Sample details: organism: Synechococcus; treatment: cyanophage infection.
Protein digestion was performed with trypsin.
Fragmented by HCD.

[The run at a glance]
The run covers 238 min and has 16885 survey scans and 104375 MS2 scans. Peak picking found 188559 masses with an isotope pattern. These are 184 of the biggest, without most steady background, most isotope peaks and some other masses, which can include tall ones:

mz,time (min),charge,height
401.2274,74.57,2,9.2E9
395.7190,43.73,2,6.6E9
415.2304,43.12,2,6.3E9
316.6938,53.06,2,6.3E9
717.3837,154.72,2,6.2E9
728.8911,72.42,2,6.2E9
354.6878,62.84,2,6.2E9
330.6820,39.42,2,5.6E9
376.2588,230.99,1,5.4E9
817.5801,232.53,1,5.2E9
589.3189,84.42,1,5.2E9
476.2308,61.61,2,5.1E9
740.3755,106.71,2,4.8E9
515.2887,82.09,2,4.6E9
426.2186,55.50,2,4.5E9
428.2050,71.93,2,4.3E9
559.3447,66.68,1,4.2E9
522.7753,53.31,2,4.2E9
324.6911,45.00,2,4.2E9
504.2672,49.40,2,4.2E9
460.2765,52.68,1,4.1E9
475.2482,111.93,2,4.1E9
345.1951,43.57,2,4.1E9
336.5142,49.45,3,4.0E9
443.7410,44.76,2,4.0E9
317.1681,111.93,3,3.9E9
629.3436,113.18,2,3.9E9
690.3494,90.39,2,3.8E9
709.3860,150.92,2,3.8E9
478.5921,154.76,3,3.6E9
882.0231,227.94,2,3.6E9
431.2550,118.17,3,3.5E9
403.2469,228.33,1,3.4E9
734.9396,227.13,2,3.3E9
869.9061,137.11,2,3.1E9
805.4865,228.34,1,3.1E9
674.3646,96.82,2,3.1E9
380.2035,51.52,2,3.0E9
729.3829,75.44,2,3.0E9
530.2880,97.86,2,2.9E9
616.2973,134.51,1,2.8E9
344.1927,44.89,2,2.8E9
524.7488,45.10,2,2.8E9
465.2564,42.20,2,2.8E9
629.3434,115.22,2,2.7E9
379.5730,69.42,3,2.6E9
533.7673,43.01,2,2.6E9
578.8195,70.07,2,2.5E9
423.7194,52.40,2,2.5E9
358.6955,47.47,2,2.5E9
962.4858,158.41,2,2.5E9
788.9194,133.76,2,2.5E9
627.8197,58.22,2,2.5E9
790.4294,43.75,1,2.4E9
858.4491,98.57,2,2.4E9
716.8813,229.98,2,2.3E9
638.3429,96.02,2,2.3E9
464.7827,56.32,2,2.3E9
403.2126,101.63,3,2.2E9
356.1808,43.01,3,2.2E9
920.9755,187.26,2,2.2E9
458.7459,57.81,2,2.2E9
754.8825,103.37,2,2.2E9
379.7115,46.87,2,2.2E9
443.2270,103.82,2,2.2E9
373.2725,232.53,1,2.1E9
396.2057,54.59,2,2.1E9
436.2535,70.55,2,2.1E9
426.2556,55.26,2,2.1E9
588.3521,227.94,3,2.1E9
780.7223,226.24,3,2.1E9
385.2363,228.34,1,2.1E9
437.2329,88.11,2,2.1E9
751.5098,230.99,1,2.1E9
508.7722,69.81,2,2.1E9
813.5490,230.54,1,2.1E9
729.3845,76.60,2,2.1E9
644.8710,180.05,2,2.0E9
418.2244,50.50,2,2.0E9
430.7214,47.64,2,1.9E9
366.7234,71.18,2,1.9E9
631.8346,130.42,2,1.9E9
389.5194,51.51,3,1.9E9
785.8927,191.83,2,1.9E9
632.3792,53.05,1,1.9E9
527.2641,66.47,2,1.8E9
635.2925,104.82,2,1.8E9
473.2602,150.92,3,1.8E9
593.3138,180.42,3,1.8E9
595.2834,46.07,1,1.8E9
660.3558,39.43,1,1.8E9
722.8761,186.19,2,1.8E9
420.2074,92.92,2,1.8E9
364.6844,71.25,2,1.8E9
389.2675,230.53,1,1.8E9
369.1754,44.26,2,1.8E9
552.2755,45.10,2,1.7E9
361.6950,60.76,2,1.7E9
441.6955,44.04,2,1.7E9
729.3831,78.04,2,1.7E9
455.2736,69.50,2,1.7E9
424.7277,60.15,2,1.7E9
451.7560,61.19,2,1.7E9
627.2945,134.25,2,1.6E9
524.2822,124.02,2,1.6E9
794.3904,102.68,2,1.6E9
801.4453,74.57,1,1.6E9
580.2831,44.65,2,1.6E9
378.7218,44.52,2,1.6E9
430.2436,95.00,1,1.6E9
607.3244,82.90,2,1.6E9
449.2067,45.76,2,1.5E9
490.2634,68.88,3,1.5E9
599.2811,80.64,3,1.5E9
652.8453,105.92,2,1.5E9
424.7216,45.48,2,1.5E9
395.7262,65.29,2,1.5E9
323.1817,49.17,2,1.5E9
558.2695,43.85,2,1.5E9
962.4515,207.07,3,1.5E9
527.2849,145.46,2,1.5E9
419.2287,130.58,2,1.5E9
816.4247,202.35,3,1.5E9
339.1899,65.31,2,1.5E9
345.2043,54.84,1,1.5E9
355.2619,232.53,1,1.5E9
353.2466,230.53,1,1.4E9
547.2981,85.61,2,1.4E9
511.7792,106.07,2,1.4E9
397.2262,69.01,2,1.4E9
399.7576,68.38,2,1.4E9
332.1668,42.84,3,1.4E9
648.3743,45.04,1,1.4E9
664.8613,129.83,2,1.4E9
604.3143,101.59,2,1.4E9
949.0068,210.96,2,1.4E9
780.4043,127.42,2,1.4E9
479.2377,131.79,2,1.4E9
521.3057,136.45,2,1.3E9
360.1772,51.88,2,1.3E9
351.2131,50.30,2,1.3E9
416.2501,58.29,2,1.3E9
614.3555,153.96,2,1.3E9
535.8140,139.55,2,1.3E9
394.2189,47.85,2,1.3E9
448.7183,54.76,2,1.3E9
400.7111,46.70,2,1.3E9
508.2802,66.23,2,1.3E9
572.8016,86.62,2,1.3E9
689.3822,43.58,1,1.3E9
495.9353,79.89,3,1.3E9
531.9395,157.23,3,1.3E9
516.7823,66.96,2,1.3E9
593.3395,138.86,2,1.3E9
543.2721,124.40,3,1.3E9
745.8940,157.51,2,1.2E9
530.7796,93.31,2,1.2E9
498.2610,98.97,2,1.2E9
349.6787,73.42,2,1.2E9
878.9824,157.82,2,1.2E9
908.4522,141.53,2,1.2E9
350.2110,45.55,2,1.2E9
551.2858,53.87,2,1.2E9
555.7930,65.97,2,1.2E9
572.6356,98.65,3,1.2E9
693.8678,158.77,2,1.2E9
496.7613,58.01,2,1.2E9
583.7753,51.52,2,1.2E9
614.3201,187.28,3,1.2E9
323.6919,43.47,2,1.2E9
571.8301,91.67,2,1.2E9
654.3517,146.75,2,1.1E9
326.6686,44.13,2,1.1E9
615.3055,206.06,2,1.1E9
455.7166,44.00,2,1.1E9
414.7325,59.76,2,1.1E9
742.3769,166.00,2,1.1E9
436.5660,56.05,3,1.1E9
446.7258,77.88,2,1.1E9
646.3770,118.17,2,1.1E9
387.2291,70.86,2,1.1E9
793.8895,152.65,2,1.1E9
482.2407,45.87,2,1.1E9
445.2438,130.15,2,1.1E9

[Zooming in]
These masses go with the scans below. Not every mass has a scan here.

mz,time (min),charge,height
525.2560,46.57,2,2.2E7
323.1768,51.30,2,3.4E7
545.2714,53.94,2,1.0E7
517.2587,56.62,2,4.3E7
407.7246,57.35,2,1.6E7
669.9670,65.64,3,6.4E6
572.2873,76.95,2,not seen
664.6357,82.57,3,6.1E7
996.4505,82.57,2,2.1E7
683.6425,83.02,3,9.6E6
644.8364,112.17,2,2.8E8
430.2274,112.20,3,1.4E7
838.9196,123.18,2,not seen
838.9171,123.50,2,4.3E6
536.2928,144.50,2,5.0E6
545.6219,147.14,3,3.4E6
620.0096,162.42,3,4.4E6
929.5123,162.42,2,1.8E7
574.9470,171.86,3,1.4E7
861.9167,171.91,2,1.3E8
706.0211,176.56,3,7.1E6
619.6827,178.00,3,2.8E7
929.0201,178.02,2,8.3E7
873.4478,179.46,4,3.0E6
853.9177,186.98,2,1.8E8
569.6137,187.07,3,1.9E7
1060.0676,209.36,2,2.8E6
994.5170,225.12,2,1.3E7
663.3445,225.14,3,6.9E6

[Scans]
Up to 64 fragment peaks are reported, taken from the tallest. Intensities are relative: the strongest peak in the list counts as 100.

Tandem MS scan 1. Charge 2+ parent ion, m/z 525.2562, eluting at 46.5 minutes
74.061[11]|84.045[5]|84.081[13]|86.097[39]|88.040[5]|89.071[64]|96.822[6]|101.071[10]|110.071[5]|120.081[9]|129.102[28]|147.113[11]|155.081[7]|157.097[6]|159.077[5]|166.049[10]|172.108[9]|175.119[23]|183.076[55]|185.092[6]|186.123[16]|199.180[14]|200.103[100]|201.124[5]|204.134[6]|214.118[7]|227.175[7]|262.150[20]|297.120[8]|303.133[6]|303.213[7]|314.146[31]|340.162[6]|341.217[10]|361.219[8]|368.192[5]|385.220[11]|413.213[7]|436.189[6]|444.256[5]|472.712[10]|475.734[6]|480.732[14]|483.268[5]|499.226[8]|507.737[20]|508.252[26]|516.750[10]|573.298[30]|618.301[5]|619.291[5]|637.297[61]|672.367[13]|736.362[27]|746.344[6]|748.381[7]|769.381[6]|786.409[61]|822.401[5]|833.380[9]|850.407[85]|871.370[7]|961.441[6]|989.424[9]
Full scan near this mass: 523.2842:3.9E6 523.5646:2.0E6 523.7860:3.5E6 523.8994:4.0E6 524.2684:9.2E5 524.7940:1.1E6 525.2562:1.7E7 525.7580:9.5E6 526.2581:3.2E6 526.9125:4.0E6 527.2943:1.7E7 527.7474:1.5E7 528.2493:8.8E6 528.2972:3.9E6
Peak annotations:
ion	m/z
y1 +R	175.119
y2 +S	262.150
y3 +V	361.219
y4 +M(ox)	508.252
y5 +E	637.297
y6 +V	736.362
y7 +N	850.407
b2 +AQ	200.103
b3 +N	314.146
b4 +V	413.213
y4-CH4SO	444.256
y5-CH4SO	573.298
y5-H2O	619.291
y6-CH4SO	672.367
y7-CH4SO	786.409
y7-NH3	833.380
y8-NH3	961.441
y8-H2O^2	480.732
b2-NH3	183.076
b3-NH3	297.120
a2	172.108
a4	385.220
int. NV-CO	186.123
int. NV	214.118
imm E-H2O	84.045
imm Q	101.071
Suggested sequence: AQNVEM(ox)VSR
Estimated probability: 99%

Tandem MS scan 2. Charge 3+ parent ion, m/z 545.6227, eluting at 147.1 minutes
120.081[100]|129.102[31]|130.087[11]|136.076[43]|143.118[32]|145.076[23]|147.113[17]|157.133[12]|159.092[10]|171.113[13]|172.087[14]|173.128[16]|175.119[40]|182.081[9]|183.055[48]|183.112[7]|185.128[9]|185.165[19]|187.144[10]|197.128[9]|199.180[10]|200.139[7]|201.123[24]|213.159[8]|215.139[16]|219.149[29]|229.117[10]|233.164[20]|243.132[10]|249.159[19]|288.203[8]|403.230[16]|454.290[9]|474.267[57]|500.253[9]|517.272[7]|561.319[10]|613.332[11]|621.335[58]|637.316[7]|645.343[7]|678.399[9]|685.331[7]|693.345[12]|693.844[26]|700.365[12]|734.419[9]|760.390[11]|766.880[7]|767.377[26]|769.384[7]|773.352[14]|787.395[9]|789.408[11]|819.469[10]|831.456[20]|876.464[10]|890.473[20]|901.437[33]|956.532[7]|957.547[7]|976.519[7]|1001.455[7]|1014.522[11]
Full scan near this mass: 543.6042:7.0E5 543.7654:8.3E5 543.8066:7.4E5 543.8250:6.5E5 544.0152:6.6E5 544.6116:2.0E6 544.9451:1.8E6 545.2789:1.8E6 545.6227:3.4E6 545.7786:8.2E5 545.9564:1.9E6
Peak annotations:
ion	m/z
y1 +R	175.119
y3 +VE	403.230
y4 +A	474.267
y5 +F	621.335
y6 +L	734.419
b5	613.332
b6 +S	700.365
b7 +S	787.395
b8 +N	901.437
b9 +L	1014.522
b7-H2O	769.384
imm F	120.081
Suggested sequence: LRDDLSSNLFAVER
Estimated probability: 99%

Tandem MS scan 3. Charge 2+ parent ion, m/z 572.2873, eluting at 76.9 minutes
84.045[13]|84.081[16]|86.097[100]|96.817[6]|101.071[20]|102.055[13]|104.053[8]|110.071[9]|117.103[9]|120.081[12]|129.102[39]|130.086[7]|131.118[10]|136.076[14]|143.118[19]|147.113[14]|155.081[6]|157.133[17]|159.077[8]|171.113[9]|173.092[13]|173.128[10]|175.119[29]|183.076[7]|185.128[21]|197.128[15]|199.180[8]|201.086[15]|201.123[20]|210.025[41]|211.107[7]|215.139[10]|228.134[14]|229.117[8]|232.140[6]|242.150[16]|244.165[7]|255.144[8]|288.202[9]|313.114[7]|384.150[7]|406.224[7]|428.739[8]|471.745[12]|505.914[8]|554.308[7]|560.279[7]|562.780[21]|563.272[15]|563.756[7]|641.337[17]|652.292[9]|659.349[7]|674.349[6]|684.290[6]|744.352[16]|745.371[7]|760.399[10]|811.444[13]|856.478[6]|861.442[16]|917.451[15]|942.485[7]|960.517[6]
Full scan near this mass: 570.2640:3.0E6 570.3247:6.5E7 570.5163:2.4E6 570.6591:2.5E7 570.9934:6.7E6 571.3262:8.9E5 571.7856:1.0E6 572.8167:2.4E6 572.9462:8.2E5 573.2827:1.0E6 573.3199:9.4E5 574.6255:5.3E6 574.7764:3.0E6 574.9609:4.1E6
Peak annotations:
ion	m/z
y1 +R	175.119
y2 +L	288.202
y4 +HE	554.308
y5 +S	641.337
y7 +GL	811.444
y7^2	406.224
y8 +M	942.485
y8^2	471.745
b2 +EA	201.086
b2-H2O	183.076
a1	102.055
a2	173.092
parent-H2O^2	562.780
parent-NH3^2	563.272
imm E-H2O	84.045
imm L/I	86.097
imm M	104.053
imm H	110.071
Suggested sequence: EAMGLSHELR picked at isotope +1
Estimated probability: 99%

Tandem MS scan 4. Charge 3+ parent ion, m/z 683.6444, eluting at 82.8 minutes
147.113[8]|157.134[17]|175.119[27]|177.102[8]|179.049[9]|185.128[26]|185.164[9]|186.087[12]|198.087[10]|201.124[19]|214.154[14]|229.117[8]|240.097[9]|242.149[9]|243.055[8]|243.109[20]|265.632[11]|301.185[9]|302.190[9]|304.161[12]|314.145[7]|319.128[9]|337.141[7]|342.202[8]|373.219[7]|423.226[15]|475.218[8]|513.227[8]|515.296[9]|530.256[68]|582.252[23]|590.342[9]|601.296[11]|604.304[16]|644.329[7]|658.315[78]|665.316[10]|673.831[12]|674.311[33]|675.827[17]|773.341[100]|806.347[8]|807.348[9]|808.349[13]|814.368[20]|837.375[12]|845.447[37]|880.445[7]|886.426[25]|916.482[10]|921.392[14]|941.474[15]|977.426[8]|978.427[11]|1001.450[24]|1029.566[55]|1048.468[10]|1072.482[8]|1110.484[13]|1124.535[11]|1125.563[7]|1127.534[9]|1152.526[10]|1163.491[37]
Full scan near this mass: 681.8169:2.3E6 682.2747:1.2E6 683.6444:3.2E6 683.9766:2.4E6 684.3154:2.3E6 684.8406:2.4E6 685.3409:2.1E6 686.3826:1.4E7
Peak annotations:
ion	m/z
y1 +R	175.119
y2 +E	304.161
y4 +PE	530.256
y4^2	265.632
y5 +A	601.296
y6 +G	658.315
y7 +D	773.341
y8 +I	886.426
y9 +D	1001.450
y10 +A	1072.482
b2 +(cam)-GQ	243.109
b3 +A	314.145
b7	814.368
b8 +Y	977.426
b9 +A	1048.468
b10 +D	1163.491
b10^2	582.252
y4-NH3	513.227
int. DI-CO	201.124
int. DI	229.117
Suggested sequence: (cam)-GQAEKQDYADIDGAPEER
Estimated probability: 70%

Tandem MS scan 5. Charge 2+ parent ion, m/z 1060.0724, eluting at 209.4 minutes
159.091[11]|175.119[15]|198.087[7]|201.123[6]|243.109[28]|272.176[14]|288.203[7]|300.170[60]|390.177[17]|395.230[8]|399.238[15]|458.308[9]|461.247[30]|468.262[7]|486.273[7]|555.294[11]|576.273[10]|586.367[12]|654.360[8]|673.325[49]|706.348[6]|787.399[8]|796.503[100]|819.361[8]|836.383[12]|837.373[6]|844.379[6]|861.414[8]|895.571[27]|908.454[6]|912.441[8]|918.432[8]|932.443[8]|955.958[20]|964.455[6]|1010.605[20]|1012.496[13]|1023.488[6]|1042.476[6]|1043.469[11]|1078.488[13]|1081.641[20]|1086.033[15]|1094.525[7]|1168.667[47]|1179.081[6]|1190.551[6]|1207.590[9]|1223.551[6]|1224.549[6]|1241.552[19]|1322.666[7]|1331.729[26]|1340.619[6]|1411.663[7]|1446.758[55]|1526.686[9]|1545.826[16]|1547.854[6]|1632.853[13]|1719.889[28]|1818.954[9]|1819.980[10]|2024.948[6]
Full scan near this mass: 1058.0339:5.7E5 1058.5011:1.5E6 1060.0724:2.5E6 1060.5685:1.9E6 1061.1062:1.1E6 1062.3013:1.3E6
Peak annotations:
ion	m/z
y1 +R	175.119
y2 +L	288.203
y4 +GI	458.308
y6 +GA	586.367
y8 +PI	796.503
y9 +V	895.571
y10 +D	1010.605
y11 +A	1081.641
y12 +S	1168.667
y13 +Y	1331.729
y14 +D	1446.758
y15 +V	1545.826
y16 +S	1632.853
y17 +S	1719.889
y18 +V	1818.954
b2 +LW	300.170
b3 +V	399.238
b4 +S	486.273
b7 +SVD	787.399
b11	1223.551
b4-H2O	468.262
b5-H2O	555.294
b6-H2O	654.360
b8-H2O	932.443
a2	272.176
imm W	159.091
b11+i	1224.549
Suggested sequence: LWVSSVDYSADVPIGAGILR picked at isotope +1
Estimated probability: 99%

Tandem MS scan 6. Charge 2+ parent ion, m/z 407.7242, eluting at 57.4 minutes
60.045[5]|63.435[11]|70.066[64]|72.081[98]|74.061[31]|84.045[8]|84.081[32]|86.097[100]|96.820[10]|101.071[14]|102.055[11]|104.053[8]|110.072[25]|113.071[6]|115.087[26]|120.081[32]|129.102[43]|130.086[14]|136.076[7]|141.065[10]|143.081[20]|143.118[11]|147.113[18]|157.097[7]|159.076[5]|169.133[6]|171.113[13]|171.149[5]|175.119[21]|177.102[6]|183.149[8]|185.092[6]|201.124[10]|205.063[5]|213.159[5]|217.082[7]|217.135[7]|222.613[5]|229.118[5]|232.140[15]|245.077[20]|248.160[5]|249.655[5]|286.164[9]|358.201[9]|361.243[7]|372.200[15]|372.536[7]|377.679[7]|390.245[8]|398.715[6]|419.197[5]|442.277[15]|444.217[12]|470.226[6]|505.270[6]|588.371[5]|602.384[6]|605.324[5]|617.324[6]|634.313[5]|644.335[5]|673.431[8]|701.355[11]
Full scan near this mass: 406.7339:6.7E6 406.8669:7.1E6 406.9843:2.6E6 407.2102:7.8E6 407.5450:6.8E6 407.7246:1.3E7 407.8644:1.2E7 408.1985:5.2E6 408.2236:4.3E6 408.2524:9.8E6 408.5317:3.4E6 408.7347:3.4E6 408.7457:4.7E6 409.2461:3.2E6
Peak annotations:
ion	m/z
y1 +R	175.119
y4 +GPL	442.277
y6 +SD	644.335
y7 +G	701.355
b2 +LG	171.113
a2	143.118
parent-H2O^2	398.715
imm S	60.045
imm P	70.066
imm L/I	86.097
Suggested sequence: LGSDGPLR
Estimated probability: 95%

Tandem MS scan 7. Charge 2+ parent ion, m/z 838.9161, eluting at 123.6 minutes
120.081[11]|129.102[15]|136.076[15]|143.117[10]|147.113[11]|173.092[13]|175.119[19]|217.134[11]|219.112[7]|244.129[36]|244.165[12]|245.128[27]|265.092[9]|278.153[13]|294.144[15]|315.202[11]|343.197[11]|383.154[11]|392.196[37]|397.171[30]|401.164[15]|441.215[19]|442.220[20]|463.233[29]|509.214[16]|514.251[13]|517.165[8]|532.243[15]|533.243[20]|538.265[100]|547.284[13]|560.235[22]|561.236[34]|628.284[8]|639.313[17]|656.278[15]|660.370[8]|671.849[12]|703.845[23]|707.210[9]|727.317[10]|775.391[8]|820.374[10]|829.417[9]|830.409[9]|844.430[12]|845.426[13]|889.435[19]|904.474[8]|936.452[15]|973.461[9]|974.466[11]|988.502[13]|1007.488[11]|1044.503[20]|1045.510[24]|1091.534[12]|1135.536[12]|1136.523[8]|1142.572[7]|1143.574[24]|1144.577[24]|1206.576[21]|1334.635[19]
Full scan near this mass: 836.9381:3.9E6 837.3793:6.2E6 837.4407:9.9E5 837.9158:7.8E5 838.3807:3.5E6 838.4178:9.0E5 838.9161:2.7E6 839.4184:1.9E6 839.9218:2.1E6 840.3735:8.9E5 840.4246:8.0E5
Peak annotations:
ion	m/z
y1 +R	175.119
y5	547.284
y6 +L	660.370
y7 +D	775.391
y8 +N	889.435
y9 +V	988.502
y10 +M(ox)	1135.536
y11 +A	1206.576
y12 +Q	1334.635
b2 +TA	173.092
b3 +A	244.129
b4 +V	343.197
y11-CH4SO	1142.572
a4	315.202
parent-NH3^2	830.409
Suggested sequence: TAAVQAM(ox)VNDLGLSDR
Estimated probability: 99%

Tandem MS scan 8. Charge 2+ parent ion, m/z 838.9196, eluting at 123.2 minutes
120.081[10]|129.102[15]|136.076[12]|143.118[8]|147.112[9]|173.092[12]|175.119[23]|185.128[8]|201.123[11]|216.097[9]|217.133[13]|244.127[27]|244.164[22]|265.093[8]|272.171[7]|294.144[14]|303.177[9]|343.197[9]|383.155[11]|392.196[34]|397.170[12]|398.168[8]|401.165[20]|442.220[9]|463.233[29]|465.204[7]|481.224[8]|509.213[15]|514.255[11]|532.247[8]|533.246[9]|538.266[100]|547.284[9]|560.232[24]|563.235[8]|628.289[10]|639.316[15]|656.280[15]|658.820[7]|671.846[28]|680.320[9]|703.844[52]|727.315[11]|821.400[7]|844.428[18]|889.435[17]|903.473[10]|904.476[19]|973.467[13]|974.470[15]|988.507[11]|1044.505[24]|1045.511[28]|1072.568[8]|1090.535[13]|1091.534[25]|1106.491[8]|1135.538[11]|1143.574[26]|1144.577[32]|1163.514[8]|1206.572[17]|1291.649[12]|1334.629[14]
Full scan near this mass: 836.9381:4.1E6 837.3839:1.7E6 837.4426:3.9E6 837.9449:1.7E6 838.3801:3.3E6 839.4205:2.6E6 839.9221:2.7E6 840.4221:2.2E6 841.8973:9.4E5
Same precursor as scan 7 and at about the same time. The peaks in common include scan 7's b4, y1, y5, y8, y9, y10, y11 and y12.
Peak annotations:
ion	m/z
y1 +R	175.119
y5	547.284
y8 +NDL	889.435
y9 +V	988.507
y10 +M(ox)	1135.538
y11 +A	1206.572
y12 +Q	1334.629
b2 +TA	173.092
b3 +A	244.127
b4 +V	343.197
y12-H2O^2	658.820
Suggested sequence: TAAVQAM(ox)VNDLGLSDR
Estimated probability: 99%

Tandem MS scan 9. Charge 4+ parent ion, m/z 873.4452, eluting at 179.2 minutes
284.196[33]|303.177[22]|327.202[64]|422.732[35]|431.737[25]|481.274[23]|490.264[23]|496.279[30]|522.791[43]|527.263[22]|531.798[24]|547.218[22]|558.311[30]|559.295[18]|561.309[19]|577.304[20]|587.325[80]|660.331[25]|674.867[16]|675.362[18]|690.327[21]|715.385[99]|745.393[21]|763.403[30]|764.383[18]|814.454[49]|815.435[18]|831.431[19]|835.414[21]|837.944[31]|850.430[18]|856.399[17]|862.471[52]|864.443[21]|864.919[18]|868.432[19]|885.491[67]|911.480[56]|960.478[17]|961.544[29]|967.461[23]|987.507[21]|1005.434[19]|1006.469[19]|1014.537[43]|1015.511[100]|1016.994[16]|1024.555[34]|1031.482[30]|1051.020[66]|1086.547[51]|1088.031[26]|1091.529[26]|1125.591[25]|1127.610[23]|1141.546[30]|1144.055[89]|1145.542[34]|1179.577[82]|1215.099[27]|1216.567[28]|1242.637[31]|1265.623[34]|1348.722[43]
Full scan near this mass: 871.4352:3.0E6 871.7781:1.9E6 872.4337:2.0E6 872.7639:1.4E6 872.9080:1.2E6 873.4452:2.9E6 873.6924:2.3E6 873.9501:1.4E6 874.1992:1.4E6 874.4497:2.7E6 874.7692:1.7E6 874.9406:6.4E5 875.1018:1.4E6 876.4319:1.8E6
Peak annotations:
ion	m/z
y2 +QR	303.177
y5 +GNI	587.325
y6 +Q	715.385
y7 +V	814.454
y8 +A	885.491
y9 +E	1014.537
y10 +L	1127.610
y11 +D	1242.637
y15^2	835.414
y18^2 +GRF	1015.511
y19^2 +A	1051.020
y20^2 +A	1086.547
y21^2 +D	1144.055
y22^2 +A	1179.577
y23^2 +A	1215.099
y24^2 +T	1265.623
b5	561.309
b7 +TT	763.403
b8 +V	862.471
b8^2	431.737
b9 +V	961.544
b9^2	481.274
b10^2 +T	531.798
b17^2	837.944
b18^2 +F	911.480
b7-H2O	745.393
b8-H2O^2	422.732
b10-H2O^2	522.791
b11-H2O^2	558.311
Suggested sequence: M(ox)KSVVTTVVTAADAAGRFPSQN(deam)DLEAVQGNIQR
Estimated probability: 70%
Not ruled out: M(ox)KSVVTTVVTAADAAGRFPSQ(deam)NDLEAVQGNIQR 25%
The site of the modification is ambiguous.

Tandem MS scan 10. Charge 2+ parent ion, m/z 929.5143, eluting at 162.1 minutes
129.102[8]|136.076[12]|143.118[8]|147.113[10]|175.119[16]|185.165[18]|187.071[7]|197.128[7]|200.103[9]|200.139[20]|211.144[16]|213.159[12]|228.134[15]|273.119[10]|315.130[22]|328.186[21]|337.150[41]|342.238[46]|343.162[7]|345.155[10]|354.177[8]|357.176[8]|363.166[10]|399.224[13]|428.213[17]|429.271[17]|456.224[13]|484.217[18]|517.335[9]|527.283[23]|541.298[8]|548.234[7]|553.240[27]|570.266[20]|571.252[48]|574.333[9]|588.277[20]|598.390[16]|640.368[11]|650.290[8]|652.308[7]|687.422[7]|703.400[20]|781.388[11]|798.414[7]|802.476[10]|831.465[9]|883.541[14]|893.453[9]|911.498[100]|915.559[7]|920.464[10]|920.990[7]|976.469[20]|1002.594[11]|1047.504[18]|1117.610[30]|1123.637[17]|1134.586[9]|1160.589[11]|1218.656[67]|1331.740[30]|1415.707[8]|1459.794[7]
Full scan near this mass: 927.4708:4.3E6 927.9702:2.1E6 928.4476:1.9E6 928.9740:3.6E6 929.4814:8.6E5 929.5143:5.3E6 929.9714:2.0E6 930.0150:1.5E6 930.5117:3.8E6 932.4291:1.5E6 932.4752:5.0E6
Peak annotations:
ion	m/z
y1 +K	147.113
y5	517.335
y7 +GE	703.400
y8 +V	802.476
y9 +I	915.559
y10 +S	1002.594
y11 +N(deam)	1117.610
y12 +T	1218.656
y13 +I	1331.740
y14 +Q	1459.794
b2 +LV	213.159
b3 +D	328.186
b4 +A	399.224
b5 +Q	527.283
b6 +I	640.368
y1-H2O	129.102
a2	185.165
parent-NH3^2	920.990
int. DAQ	315.130
int. VGEG	343.162
int. DAQI	428.213
Suggested sequence: LVDAQITN(deam)SIVGEGSILK
Estimated probability: 99%

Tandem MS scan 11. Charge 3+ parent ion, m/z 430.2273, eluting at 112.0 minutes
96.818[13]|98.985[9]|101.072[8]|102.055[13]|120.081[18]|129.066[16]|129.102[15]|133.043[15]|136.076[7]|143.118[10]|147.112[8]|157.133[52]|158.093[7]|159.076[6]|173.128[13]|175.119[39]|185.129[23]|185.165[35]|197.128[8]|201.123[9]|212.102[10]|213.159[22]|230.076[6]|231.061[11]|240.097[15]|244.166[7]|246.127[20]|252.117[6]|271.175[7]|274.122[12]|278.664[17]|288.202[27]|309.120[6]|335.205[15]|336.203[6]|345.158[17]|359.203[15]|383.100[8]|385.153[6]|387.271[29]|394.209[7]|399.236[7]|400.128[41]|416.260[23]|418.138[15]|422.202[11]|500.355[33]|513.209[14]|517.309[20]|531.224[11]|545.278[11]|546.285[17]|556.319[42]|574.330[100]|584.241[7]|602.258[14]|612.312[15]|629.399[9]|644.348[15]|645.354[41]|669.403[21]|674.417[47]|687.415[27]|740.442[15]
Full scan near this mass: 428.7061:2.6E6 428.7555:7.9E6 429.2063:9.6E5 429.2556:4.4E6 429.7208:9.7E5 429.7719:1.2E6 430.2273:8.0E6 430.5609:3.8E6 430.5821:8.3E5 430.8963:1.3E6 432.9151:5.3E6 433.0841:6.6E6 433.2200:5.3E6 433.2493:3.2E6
Peak annotations:
ion	m/z
y1 +R	175.119
y2 +L	288.202
y3 +Q	416.260
y4 +T	517.309
y5 +G	574.330
y6 +L	687.415
b3 +EQC(cam)	418.138
b4 +L	531.224
b5 +A	602.258
y1-NH3	158.093
y2-NH3	271.175
y3-NH3	399.236
y5-H2O	556.319
y5-H2O^2	278.664
y6-H2O	669.403
y6-H2O^2	335.205
y7-H2O	740.442
b2-H2O	240.097
b3-H2O	400.128
b4-H2O	513.209
a1	102.055
int. LA-CO	157.133
int. GT	159.076
int. LA	185.129
int. C(cam)L-CO	246.127
int. C(cam)L	274.122
int. C(cam)LA	345.158
imm Q	101.072
imm C(cam)	133.043
Suggested sequence: EQC(cam)LALGTQLR
Estimated probability: 99%

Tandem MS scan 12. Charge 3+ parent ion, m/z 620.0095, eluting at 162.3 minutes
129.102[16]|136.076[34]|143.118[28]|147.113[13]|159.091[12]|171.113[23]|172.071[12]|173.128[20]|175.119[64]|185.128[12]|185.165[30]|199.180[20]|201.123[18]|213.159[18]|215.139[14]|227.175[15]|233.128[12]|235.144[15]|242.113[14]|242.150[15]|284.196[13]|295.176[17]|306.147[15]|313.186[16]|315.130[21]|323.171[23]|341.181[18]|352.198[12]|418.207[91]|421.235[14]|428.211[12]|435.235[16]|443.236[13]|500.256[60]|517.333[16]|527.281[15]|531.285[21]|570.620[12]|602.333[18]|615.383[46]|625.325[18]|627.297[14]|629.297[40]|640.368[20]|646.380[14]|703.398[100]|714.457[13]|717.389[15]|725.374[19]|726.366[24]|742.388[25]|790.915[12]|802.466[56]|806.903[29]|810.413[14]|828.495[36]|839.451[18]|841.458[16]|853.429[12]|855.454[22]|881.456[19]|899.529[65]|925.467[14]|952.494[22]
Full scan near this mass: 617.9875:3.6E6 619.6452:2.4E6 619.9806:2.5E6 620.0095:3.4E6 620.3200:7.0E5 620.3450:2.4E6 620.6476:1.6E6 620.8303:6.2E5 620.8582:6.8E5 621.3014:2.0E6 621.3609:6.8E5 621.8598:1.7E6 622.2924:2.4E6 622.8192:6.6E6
The same neutral mass as scan 10, at another charge and at about the same time. Shared peaks include that scan's b2, b5, b6, y1, y5, y7 and y8.
Peak annotations:
ion	m/z
y1 +K	147.113
y5	517.333
y6 +E	646.380
y7 +G	703.398
y7^2	352.198
y8 +V	802.466
b2 +LV	213.159
b5 +DAQ	527.281
b6 +I	640.368
y1-H2O	129.102
b9-H2O	925.467
a2	185.165
int. AQI	313.186
int. DAQ	315.130
int. DAQI	428.211
Suggested sequence: LVDAQITN(deam)SIVGEGSILK
Estimated probability: 75%

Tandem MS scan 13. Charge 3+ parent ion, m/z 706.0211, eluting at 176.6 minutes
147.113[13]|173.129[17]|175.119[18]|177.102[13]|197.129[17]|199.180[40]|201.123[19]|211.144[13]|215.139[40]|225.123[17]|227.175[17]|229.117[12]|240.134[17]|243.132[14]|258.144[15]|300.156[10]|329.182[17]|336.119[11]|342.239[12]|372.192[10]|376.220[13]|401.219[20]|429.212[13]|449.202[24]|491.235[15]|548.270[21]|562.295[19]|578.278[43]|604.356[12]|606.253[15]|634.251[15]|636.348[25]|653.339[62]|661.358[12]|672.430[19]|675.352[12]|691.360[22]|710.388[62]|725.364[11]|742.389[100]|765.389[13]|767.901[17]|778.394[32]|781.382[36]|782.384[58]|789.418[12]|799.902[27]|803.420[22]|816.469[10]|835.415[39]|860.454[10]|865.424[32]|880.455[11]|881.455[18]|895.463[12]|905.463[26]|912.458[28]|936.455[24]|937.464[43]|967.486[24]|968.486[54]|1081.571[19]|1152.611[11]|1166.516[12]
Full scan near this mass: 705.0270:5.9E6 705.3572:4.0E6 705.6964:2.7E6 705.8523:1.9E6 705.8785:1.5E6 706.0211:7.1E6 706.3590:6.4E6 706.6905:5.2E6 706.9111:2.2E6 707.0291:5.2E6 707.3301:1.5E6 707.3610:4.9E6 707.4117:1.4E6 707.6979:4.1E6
Peak annotations:
ion	m/z
y1 +R	175.119
y11^2	636.348
y13^2 +PD	742.389
y14^2 +D	799.902
y15^2 +A	835.415
y17^2 +GF	937.464
b2 +EL	243.132
b3 +G	300.156
y13-CH4SO^2	710.388
y14-CH4SO^2	767.901
y15-CH4SO^2	803.420
y17-CH4SO^2	905.463
b2-H2O	225.123
b4-H2O	429.212
a2	215.139
Suggested sequence: ELGFADPDGM(ox)PLRDVLAQR
Estimated probability: 90%

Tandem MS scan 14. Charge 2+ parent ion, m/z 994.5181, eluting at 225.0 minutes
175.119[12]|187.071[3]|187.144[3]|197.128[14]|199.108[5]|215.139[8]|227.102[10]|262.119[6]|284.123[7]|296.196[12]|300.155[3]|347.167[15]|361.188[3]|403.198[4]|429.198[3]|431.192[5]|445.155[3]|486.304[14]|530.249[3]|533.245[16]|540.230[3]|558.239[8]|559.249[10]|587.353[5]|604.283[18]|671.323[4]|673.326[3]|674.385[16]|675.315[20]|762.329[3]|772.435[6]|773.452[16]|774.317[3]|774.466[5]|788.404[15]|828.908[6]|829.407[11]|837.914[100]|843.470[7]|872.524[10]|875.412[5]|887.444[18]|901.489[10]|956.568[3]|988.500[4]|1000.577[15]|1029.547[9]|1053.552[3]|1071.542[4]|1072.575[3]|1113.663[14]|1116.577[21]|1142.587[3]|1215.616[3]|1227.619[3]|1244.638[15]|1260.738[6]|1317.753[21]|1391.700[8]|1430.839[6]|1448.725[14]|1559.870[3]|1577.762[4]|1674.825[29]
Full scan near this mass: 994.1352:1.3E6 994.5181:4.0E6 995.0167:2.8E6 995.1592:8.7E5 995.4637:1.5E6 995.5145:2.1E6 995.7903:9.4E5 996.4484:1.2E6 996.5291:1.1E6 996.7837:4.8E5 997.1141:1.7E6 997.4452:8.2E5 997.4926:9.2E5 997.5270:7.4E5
Peak annotations:
ion	m/z
y1 +R	175.119
y3 +GD	347.167
y4 +W	533.245
y5 +A	604.283
y6 +A	675.315
y7 +L	788.404
y8 +L	901.489
y9 +Q	1029.547
y10 +S	1116.577
y11 +Q	1244.638
y12 +F	1391.700
y13 +G	1448.725
y14 +E	1577.762
y15 +P	1674.825
y15^2	837.914
y16^2 +V	887.444
b2 +LT	215.139
y11-NH3	1227.619
y15-H2O^2	828.908
y15-NH3^2	829.407
b2-H2O	197.128
b3-H2O	296.196
a2	187.144
int. EG	187.071
int. PE-CO	199.108
int. PE	227.102
int. PEG	284.123
int. PEGF	431.192
int. PEGFQ	559.249
Suggested sequence: LTVPEGFQSQLLAAWGDR
Estimated probability: 99%

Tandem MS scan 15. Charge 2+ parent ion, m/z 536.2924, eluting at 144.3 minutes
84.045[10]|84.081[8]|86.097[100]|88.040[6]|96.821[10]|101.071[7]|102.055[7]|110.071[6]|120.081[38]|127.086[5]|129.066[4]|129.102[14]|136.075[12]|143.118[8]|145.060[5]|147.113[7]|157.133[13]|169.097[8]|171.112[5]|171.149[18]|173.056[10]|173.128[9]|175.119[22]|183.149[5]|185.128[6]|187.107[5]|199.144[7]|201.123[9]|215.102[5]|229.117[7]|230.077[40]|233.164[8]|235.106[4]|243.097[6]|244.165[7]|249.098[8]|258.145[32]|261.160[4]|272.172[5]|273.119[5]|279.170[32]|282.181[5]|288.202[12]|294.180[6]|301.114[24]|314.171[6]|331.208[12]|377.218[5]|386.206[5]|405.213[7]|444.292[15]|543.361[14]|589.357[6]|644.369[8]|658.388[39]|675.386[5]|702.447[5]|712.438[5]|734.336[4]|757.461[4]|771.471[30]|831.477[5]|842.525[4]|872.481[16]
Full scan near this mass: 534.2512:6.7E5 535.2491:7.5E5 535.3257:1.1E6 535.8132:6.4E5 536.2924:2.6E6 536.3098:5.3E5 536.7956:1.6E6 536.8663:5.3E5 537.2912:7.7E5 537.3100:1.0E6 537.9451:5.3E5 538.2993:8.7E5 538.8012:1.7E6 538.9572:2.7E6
Peak annotations:
ion	m/z
y1 +R	175.119
y3 +GV	331.208
y4 +L	444.292
y5 +V	543.361
y6 +D	658.388
y7 +L	771.471
b2 +DG	173.056
b3 +G	230.077
b4 +A	301.114
a1	88.040
a2	145.060
a4	273.119
int. GA-CO	101.071
int. GA	129.066
int. LG-CO	143.118
int. AL-CO	157.133
int. LG	171.112
int. AL	185.128
int. DV-CO	187.107
int. LD-CO	201.123
int. DV	215.102
int. LD	229.117
imm L/I	86.097
Suggested sequence: DGGALDVLGVR
Estimated probability: 99%

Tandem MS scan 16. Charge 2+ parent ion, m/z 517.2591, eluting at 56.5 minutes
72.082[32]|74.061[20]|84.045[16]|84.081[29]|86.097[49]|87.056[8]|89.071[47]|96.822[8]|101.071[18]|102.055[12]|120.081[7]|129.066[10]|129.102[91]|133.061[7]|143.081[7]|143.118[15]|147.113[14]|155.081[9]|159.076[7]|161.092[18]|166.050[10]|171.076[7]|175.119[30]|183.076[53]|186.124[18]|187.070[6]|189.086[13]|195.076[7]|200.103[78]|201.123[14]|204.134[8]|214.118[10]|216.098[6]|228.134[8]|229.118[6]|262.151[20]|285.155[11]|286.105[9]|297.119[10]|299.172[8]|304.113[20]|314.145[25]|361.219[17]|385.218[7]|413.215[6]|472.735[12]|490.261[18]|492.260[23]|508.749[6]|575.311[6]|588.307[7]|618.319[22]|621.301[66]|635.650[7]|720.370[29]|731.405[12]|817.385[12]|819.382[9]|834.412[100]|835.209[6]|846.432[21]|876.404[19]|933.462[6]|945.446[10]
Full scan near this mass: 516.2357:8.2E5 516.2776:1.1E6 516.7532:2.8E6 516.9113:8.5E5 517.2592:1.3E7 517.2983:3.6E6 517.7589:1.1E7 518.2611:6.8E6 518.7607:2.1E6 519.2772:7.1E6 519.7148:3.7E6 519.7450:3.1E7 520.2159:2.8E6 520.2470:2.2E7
Compared with scan 1, the neutral mass is about 15.99 Da lighter. The peaks in common include that scan's b2, b3, b4, y1, y2 and y3. Moved by the same mass: scan 1's y4 to 492.260, y5 to 621.301, y6 to 720.370, y7 to 834.412.
Peak annotations:
ion	m/z
y1 +R	175.119
y2 +S	262.151
y3 +V	361.219
y4 +M	492.260
y5 +E	621.301
y6 +V	720.370
y7 +N	834.412
b2 +AQ	200.103
b3 +N	314.145
b4 +V	413.215
y7-NH3	817.385
y8-NH3	945.446
y8-H2O^2	472.735
b2-NH3	183.076
b3-NH3	297.119
a4	385.218
parent-NH3^2	508.749
int. NV-CO	186.124
int. VE-CO	201.123
int. NV	214.118
int. VE	229.118
imm V	72.082
imm E-H2O	84.045
imm N	87.056
imm Q	101.071
imm E	102.055
Suggested sequence: AQNVEMVSR
Estimated probability: 99%

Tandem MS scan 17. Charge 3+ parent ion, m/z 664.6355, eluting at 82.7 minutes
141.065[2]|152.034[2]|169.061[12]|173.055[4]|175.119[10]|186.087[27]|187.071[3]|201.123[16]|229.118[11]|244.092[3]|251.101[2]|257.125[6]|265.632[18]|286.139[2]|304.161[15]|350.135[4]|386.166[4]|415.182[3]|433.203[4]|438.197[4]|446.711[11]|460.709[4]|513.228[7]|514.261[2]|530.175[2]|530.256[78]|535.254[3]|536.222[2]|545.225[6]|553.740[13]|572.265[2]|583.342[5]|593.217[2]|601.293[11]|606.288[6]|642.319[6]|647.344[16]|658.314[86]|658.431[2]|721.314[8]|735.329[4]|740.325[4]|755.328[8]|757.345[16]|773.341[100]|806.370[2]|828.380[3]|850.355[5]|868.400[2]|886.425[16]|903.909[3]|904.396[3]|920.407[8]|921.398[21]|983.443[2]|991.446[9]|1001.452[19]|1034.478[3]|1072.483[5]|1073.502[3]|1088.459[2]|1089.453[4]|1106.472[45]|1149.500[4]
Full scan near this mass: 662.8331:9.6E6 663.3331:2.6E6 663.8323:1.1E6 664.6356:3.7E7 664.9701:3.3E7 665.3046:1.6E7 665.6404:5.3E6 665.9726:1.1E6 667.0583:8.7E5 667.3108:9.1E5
Peak annotations:
ion	m/z
y1 +R	175.119
y2 +E	304.161
y3 +E	433.203
y4 +P	530.256
y4^2	265.632
y5 +A	601.293
y6 +G	658.314
y7 +D	773.341
y8 +I	886.425
y9 +D	1001.452
y10 +A	1072.483
y16^2	903.909
b2 +GQ	186.087
b3 +A	257.125
b4 +E	386.166
b5 +K	514.261
b6 +Q	642.319
b7 +D	757.345
b8 +Y	920.407
b8^2	460.709
b9 +A	991.446
b10 +D	1106.472
b10^2	553.740
y4-NH3	513.228
y7-H2O	755.328
y9-H2O	983.443
b2-NH3	169.061
b7-NH3	740.325
b10-H2O	1088.459
b10-NH3	1089.453
b10-NH3^2	545.225
int. DG	173.055
int. AD	187.071
int. DI-CO	201.123
int. DI	229.118
int. QD	244.092
int. IDG	286.139
int. DYA	350.135
int. ADID	415.182
int. KQDY	535.254
Suggested sequence: GQAEKQDYADIDGAPEER
Estimated probability: 99%

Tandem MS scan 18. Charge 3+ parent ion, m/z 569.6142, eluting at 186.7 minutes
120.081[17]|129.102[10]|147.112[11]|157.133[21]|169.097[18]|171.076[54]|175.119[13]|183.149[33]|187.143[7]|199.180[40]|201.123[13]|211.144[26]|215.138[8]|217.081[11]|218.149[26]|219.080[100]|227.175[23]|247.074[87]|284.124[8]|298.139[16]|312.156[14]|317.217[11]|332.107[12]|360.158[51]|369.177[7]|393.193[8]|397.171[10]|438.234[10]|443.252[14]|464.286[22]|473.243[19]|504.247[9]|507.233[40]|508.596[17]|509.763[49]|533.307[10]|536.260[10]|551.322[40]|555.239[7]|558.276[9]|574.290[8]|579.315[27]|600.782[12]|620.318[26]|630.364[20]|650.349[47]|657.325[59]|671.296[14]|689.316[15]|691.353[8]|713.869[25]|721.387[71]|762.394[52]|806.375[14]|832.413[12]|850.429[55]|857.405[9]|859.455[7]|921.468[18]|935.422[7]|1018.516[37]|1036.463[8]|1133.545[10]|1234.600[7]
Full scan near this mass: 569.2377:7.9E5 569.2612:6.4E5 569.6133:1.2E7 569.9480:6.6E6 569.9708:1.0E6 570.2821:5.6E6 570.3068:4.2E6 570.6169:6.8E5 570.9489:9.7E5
Peak annotations:
ion	m/z
y1 +K	147.112
y2 +A	218.149
y3 +V	317.217
y4 +F	464.286
y5 +D	579.315
y6 +A	650.349
y7 +A	721.387
y8 +E	850.429
y9 +A	921.468
y10 +P	1018.516
y10^2	509.763
y11 +D	1133.545
y12 +T	1234.600
b2 +DM	247.074
b3 +L	360.158
b4 +L	473.243
b5 +T	574.290
b6 +D	689.316
b8 +PA	857.405
y1-H2O	129.102
y2-NH3	201.123
y8-H2O	832.413
y11-H2O^2	558.276
a2	219.080
int. PA	169.097
int. LT-CO	187.143
int. LL-CO	199.180
int. LT	215.138
int. TD	217.081
int. LL	227.175
int. DPA	284.124
int. PAE	298.139
int. PAEA	369.177
int. LLTD	443.252
int. PAEAAD	555.239
imm F	120.081
Suggested sequence: DMLLTDPAEAADFVAK
Estimated probability: 99%

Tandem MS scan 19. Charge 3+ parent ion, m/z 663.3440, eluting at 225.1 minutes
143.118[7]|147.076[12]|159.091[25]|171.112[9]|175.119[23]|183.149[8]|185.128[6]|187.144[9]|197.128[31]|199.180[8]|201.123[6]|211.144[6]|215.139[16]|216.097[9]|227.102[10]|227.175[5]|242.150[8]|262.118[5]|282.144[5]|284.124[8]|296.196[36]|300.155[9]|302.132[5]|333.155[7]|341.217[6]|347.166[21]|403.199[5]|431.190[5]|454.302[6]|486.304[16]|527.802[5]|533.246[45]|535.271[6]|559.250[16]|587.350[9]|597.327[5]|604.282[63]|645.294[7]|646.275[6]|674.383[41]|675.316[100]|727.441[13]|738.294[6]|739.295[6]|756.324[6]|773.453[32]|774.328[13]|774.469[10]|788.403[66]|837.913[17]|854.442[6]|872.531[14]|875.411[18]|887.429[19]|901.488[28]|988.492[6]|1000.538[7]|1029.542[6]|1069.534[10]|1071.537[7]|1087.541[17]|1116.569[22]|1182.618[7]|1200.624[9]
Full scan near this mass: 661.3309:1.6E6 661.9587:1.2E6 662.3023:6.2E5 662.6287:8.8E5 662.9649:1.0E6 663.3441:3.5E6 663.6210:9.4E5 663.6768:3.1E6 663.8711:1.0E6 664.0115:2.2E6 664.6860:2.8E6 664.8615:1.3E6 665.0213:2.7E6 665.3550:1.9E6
Same neutral mass as scan 14, in a different charge state and at about the same time. The peaks in common include that scan's y4, y5, y6, y7, y8, y9, y10 and y15^2.
Peak annotations:
ion	m/z
y1 +R	175.119
y3 +GD	347.166
y4 +W	533.246
y5 +A	604.282
y6 +A	675.316
y7 +L	788.403
y8 +L	901.488
y9 +Q	1029.542
y10 +S	1116.569
y15^2	837.913
b2 +LT	215.139
b6	597.327
b10	1087.541
b11 +L	1200.624
b2-H2O	197.128
b3-H2O	296.196
b8-H2O	854.442
b10-H2O	1069.534
b11-H2O	1182.618
a2	187.144
int. LA	185.128
int. LL-CO	199.180
int. TV	201.123
int. QS	216.097
int. PE	227.102
int. LL	227.175
int. QL	242.150
int. PEG	284.124
int. GFQ	333.155
int. PEGF	431.190
int. PEGFQ	559.250
imm W	159.091
Suggested sequence: LTVPEGFQSQLLAAWGDR
Estimated probability: 99%

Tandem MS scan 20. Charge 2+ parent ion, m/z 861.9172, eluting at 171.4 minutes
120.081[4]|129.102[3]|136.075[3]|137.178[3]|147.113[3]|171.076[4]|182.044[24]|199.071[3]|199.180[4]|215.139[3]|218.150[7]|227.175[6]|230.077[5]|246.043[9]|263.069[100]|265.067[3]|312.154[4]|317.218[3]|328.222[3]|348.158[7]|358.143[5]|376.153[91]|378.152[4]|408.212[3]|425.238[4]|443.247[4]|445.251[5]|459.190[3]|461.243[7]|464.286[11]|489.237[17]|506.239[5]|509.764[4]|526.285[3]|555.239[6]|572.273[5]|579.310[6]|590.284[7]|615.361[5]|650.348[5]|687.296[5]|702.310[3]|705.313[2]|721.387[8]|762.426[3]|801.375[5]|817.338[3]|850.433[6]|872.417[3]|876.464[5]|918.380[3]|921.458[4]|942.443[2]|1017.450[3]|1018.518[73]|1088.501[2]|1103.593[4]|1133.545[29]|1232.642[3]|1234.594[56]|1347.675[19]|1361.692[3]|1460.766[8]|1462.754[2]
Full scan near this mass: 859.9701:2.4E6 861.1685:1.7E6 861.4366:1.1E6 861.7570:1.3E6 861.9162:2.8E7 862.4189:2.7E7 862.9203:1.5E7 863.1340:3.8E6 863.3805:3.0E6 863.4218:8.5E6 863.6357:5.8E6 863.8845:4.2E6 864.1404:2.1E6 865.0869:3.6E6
Compared with scan 18, this peptide measures about 16.00 Da heavier. Recurring here: scan 18's y6, y7, y8, y9, y10, y10^2, y11 and y12. Moved by the same mass: that scan's b2 to 263.069, b3 to 376.153, b4 to 489.237, b5 to 590.284, b6 to 705.313.
Peak annotations:
ion	m/z
y1 +K	147.113
y2 +A	218.150
y3 +V	317.218
y4 +F	464.286
y5 +D	579.310
y6 +A	650.348
y7 +A	721.387
y8 +E	850.433
y9 +A	921.458
y10 +P	1018.518
y10^2	509.764
y11 +D	1133.545
y12 +T	1234.594
y13 +L	1347.675
y14 +L	1460.766
b2 +DM(ox)	263.069
b3 +L	376.153
b4 +L	489.237
b5 +T	590.284
b6 +D	705.313
y1-H2O	129.102
b2-CH4SO	199.071
b3-CH4SO	312.154
b3-H2O	358.143
b4-CH4SO	425.238
b5-CH4SO	526.285
b5-H2O	572.273
b6-H2O	687.296
a3	348.158
a4	461.243
int. LL-CO	199.180
int. LT	215.139
int. LL	227.175
int. LLT	328.222
int. LLTD	443.247
int. PAEAAD	555.239
imm F	120.081
Suggested sequence: DM(ox)LLTDPAEAADFVAK
Estimated probability: 99%
Further peaks fit a co-eluting peptide: ASGFEENLNFGIGVNR (2+, m/z 862.42): y4 445.251, y7 762.426, y8 876.464, y10 1103.593, y11 1232.642

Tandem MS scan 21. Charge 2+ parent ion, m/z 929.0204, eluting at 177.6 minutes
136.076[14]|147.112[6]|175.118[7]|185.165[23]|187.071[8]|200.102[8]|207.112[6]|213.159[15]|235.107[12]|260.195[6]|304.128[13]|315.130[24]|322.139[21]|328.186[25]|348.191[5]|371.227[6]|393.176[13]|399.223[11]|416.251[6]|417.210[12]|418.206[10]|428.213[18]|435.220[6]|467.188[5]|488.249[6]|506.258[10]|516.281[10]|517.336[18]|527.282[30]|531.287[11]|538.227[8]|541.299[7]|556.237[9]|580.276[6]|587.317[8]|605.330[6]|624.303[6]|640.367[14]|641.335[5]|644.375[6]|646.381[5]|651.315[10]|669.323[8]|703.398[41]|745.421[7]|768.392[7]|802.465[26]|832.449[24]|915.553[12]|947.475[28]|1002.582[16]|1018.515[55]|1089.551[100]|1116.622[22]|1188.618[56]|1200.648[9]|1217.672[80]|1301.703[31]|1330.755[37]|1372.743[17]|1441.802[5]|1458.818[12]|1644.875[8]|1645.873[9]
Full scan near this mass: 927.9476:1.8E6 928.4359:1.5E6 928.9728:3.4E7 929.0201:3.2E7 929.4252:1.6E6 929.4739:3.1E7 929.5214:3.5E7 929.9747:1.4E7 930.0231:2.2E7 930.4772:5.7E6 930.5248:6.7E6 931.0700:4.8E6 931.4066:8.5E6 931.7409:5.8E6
Compared with scan 10, the neutral mass is about 0.99 Da lighter. Recurring here: that scan's b5, b6, y1, y5, y7, y8, y9 and y10. Shifted by that mass: that scan's y11 to 1116.622, y12 to 1217.672, y13 to 1330.755, y14 to 1458.818.
Peak annotations:
ion	m/z
y1 +K	147.112
y2 +L	260.195
y5 +GSI	517.336
y6 +E	646.381
y7 +G	703.398
y8 +V	802.465
y9 +I	915.553
y10 +S	1002.582
y11 +N	1116.622
y12 +T	1217.672
y13 +I	1330.755
y14 +Q	1458.818
y16 +DA	1644.875
b2 +LV	213.159
b3 +D	328.186
b4 +A	399.223
b5 +Q	527.282
b6 +I	640.367
y12-NH3	1200.648
y14-NH3	1441.802
a2	185.165
a4	371.227
int. DAQ	315.130
int. DAQI	428.213
y16+i	1645.873
Suggested sequence: LVDAQITNSIVGEGSILK
Estimated probability: 99%
Further peaks fit a co-eluting peptide: YASYALVAADSTILNER (2+, m/z 928.97): y1 175.118, b2 235.107, b3 322.139, y3 418.206, y4 531.287, b5 556.237, y5 644.375, b6 669.323, y6 745.421, b7 768.392, y7 832.449, y8 947.475, y9 1018.515, y10 1089.551, y11 1188.618, y12 1301.703, y13 1372.743

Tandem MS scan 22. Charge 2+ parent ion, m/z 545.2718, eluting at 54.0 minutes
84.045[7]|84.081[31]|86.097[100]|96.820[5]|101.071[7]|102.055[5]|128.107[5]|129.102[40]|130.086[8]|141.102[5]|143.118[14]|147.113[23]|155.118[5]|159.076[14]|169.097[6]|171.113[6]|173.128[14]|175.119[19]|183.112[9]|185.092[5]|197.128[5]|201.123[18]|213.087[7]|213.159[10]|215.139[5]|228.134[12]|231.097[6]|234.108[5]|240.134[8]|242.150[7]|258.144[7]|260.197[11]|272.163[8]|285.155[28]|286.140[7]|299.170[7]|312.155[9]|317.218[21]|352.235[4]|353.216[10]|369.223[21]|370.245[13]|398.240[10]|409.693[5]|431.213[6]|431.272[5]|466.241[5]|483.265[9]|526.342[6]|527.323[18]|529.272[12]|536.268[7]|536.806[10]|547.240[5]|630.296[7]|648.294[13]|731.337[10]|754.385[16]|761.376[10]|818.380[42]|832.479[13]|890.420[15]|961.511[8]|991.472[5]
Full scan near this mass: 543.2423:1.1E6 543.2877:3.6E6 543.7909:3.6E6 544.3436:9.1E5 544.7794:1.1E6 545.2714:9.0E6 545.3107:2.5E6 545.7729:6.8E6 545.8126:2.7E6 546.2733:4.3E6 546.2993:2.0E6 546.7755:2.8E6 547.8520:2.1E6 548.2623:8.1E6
Peak annotations:
ion	m/z
y1 +R	175.119
y3 +PP	369.223
y4 +N	483.265
y5 +M(ox)	630.296
y6 +T	731.337
y7^2 +S	409.693
y8^2 +I	466.241
b2 +TG	159.076
b3 +I	272.163
b8	818.380
y7-CH4SO	754.385
parent-H2O^2	536.268
int. GIS-H2O	240.134
int. GIS	258.144
imm L/I	86.097
Suggested sequence: TGISTM(ox)NPPR
Estimated probability: 99%

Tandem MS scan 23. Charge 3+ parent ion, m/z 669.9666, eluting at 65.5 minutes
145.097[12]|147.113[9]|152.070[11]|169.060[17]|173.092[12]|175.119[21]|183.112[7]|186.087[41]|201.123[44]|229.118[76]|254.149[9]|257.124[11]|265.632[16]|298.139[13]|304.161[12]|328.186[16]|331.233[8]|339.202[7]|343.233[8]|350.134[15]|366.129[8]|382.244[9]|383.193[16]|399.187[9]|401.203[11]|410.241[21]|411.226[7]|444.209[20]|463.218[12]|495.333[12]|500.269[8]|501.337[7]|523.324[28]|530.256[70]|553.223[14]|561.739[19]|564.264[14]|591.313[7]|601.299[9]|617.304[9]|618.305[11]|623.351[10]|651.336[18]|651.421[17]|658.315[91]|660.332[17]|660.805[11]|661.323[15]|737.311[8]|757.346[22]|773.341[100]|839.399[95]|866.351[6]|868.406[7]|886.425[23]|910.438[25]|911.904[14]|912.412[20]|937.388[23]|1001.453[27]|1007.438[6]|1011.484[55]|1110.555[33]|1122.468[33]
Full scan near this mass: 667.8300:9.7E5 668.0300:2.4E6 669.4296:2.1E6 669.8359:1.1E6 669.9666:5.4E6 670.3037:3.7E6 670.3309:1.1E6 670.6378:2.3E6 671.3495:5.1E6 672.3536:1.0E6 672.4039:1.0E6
Peak annotations: none
Suggested sequence: unknown

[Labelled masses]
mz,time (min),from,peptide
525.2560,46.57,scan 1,AQNVEM(ox)VSR
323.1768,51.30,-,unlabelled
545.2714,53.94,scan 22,TGISTM(ox)NPPR
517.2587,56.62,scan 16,AQNVEMVSR
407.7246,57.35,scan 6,LGSDGPLR
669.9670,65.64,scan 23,unlabelled
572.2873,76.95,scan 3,EAMGLSHELR picked at isotope +1
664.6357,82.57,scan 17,GQAEKQDYADIDGAPEER
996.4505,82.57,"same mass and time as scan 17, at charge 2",GQAEKQDYADIDGAPEER
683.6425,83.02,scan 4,(cam)-GQAEKQDYADIDGAPEER (uncertain)
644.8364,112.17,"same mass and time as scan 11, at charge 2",EQC(cam)LALGTQLR
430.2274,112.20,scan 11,EQC(cam)LALGTQLR
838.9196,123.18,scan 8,TAAVQAM(ox)VNDLGLSDR
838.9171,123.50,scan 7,TAAVQAM(ox)VNDLGLSDR
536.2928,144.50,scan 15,DGGALDVLGVR
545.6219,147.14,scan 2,LRDDLSSNLFAVER
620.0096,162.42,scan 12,LVDAQITN(deam)SIVGEGSILK (uncertain)
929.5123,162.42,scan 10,LVDAQITN(deam)SIVGEGSILK
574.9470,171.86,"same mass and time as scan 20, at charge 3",DM(ox)LLTDPAEAADFVAK
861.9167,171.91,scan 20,DM(ox)LLTDPAEAADFVAK
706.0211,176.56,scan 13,ELGFADPDGM(ox)PLRDVLAQR
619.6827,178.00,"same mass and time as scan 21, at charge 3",LVDAQITNSIVGEGSILK
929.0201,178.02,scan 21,LVDAQITNSIVGEGSILK
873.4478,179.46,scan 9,M(ox)KSVVTTVVTAADAAGRFPSQN(deam)DLEAVQGNIQR (site uncertain)
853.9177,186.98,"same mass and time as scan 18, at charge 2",DMLLTDPAEAADFVAK
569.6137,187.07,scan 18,DMLLTDPAEAADFVAK
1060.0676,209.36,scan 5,LWVSSVDYSADVPIGAGILR picked at isotope +1
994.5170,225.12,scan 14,LTVPEGFQSQLLAAWGDR
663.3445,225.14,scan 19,LTVPEGFQSQLLAAWGDR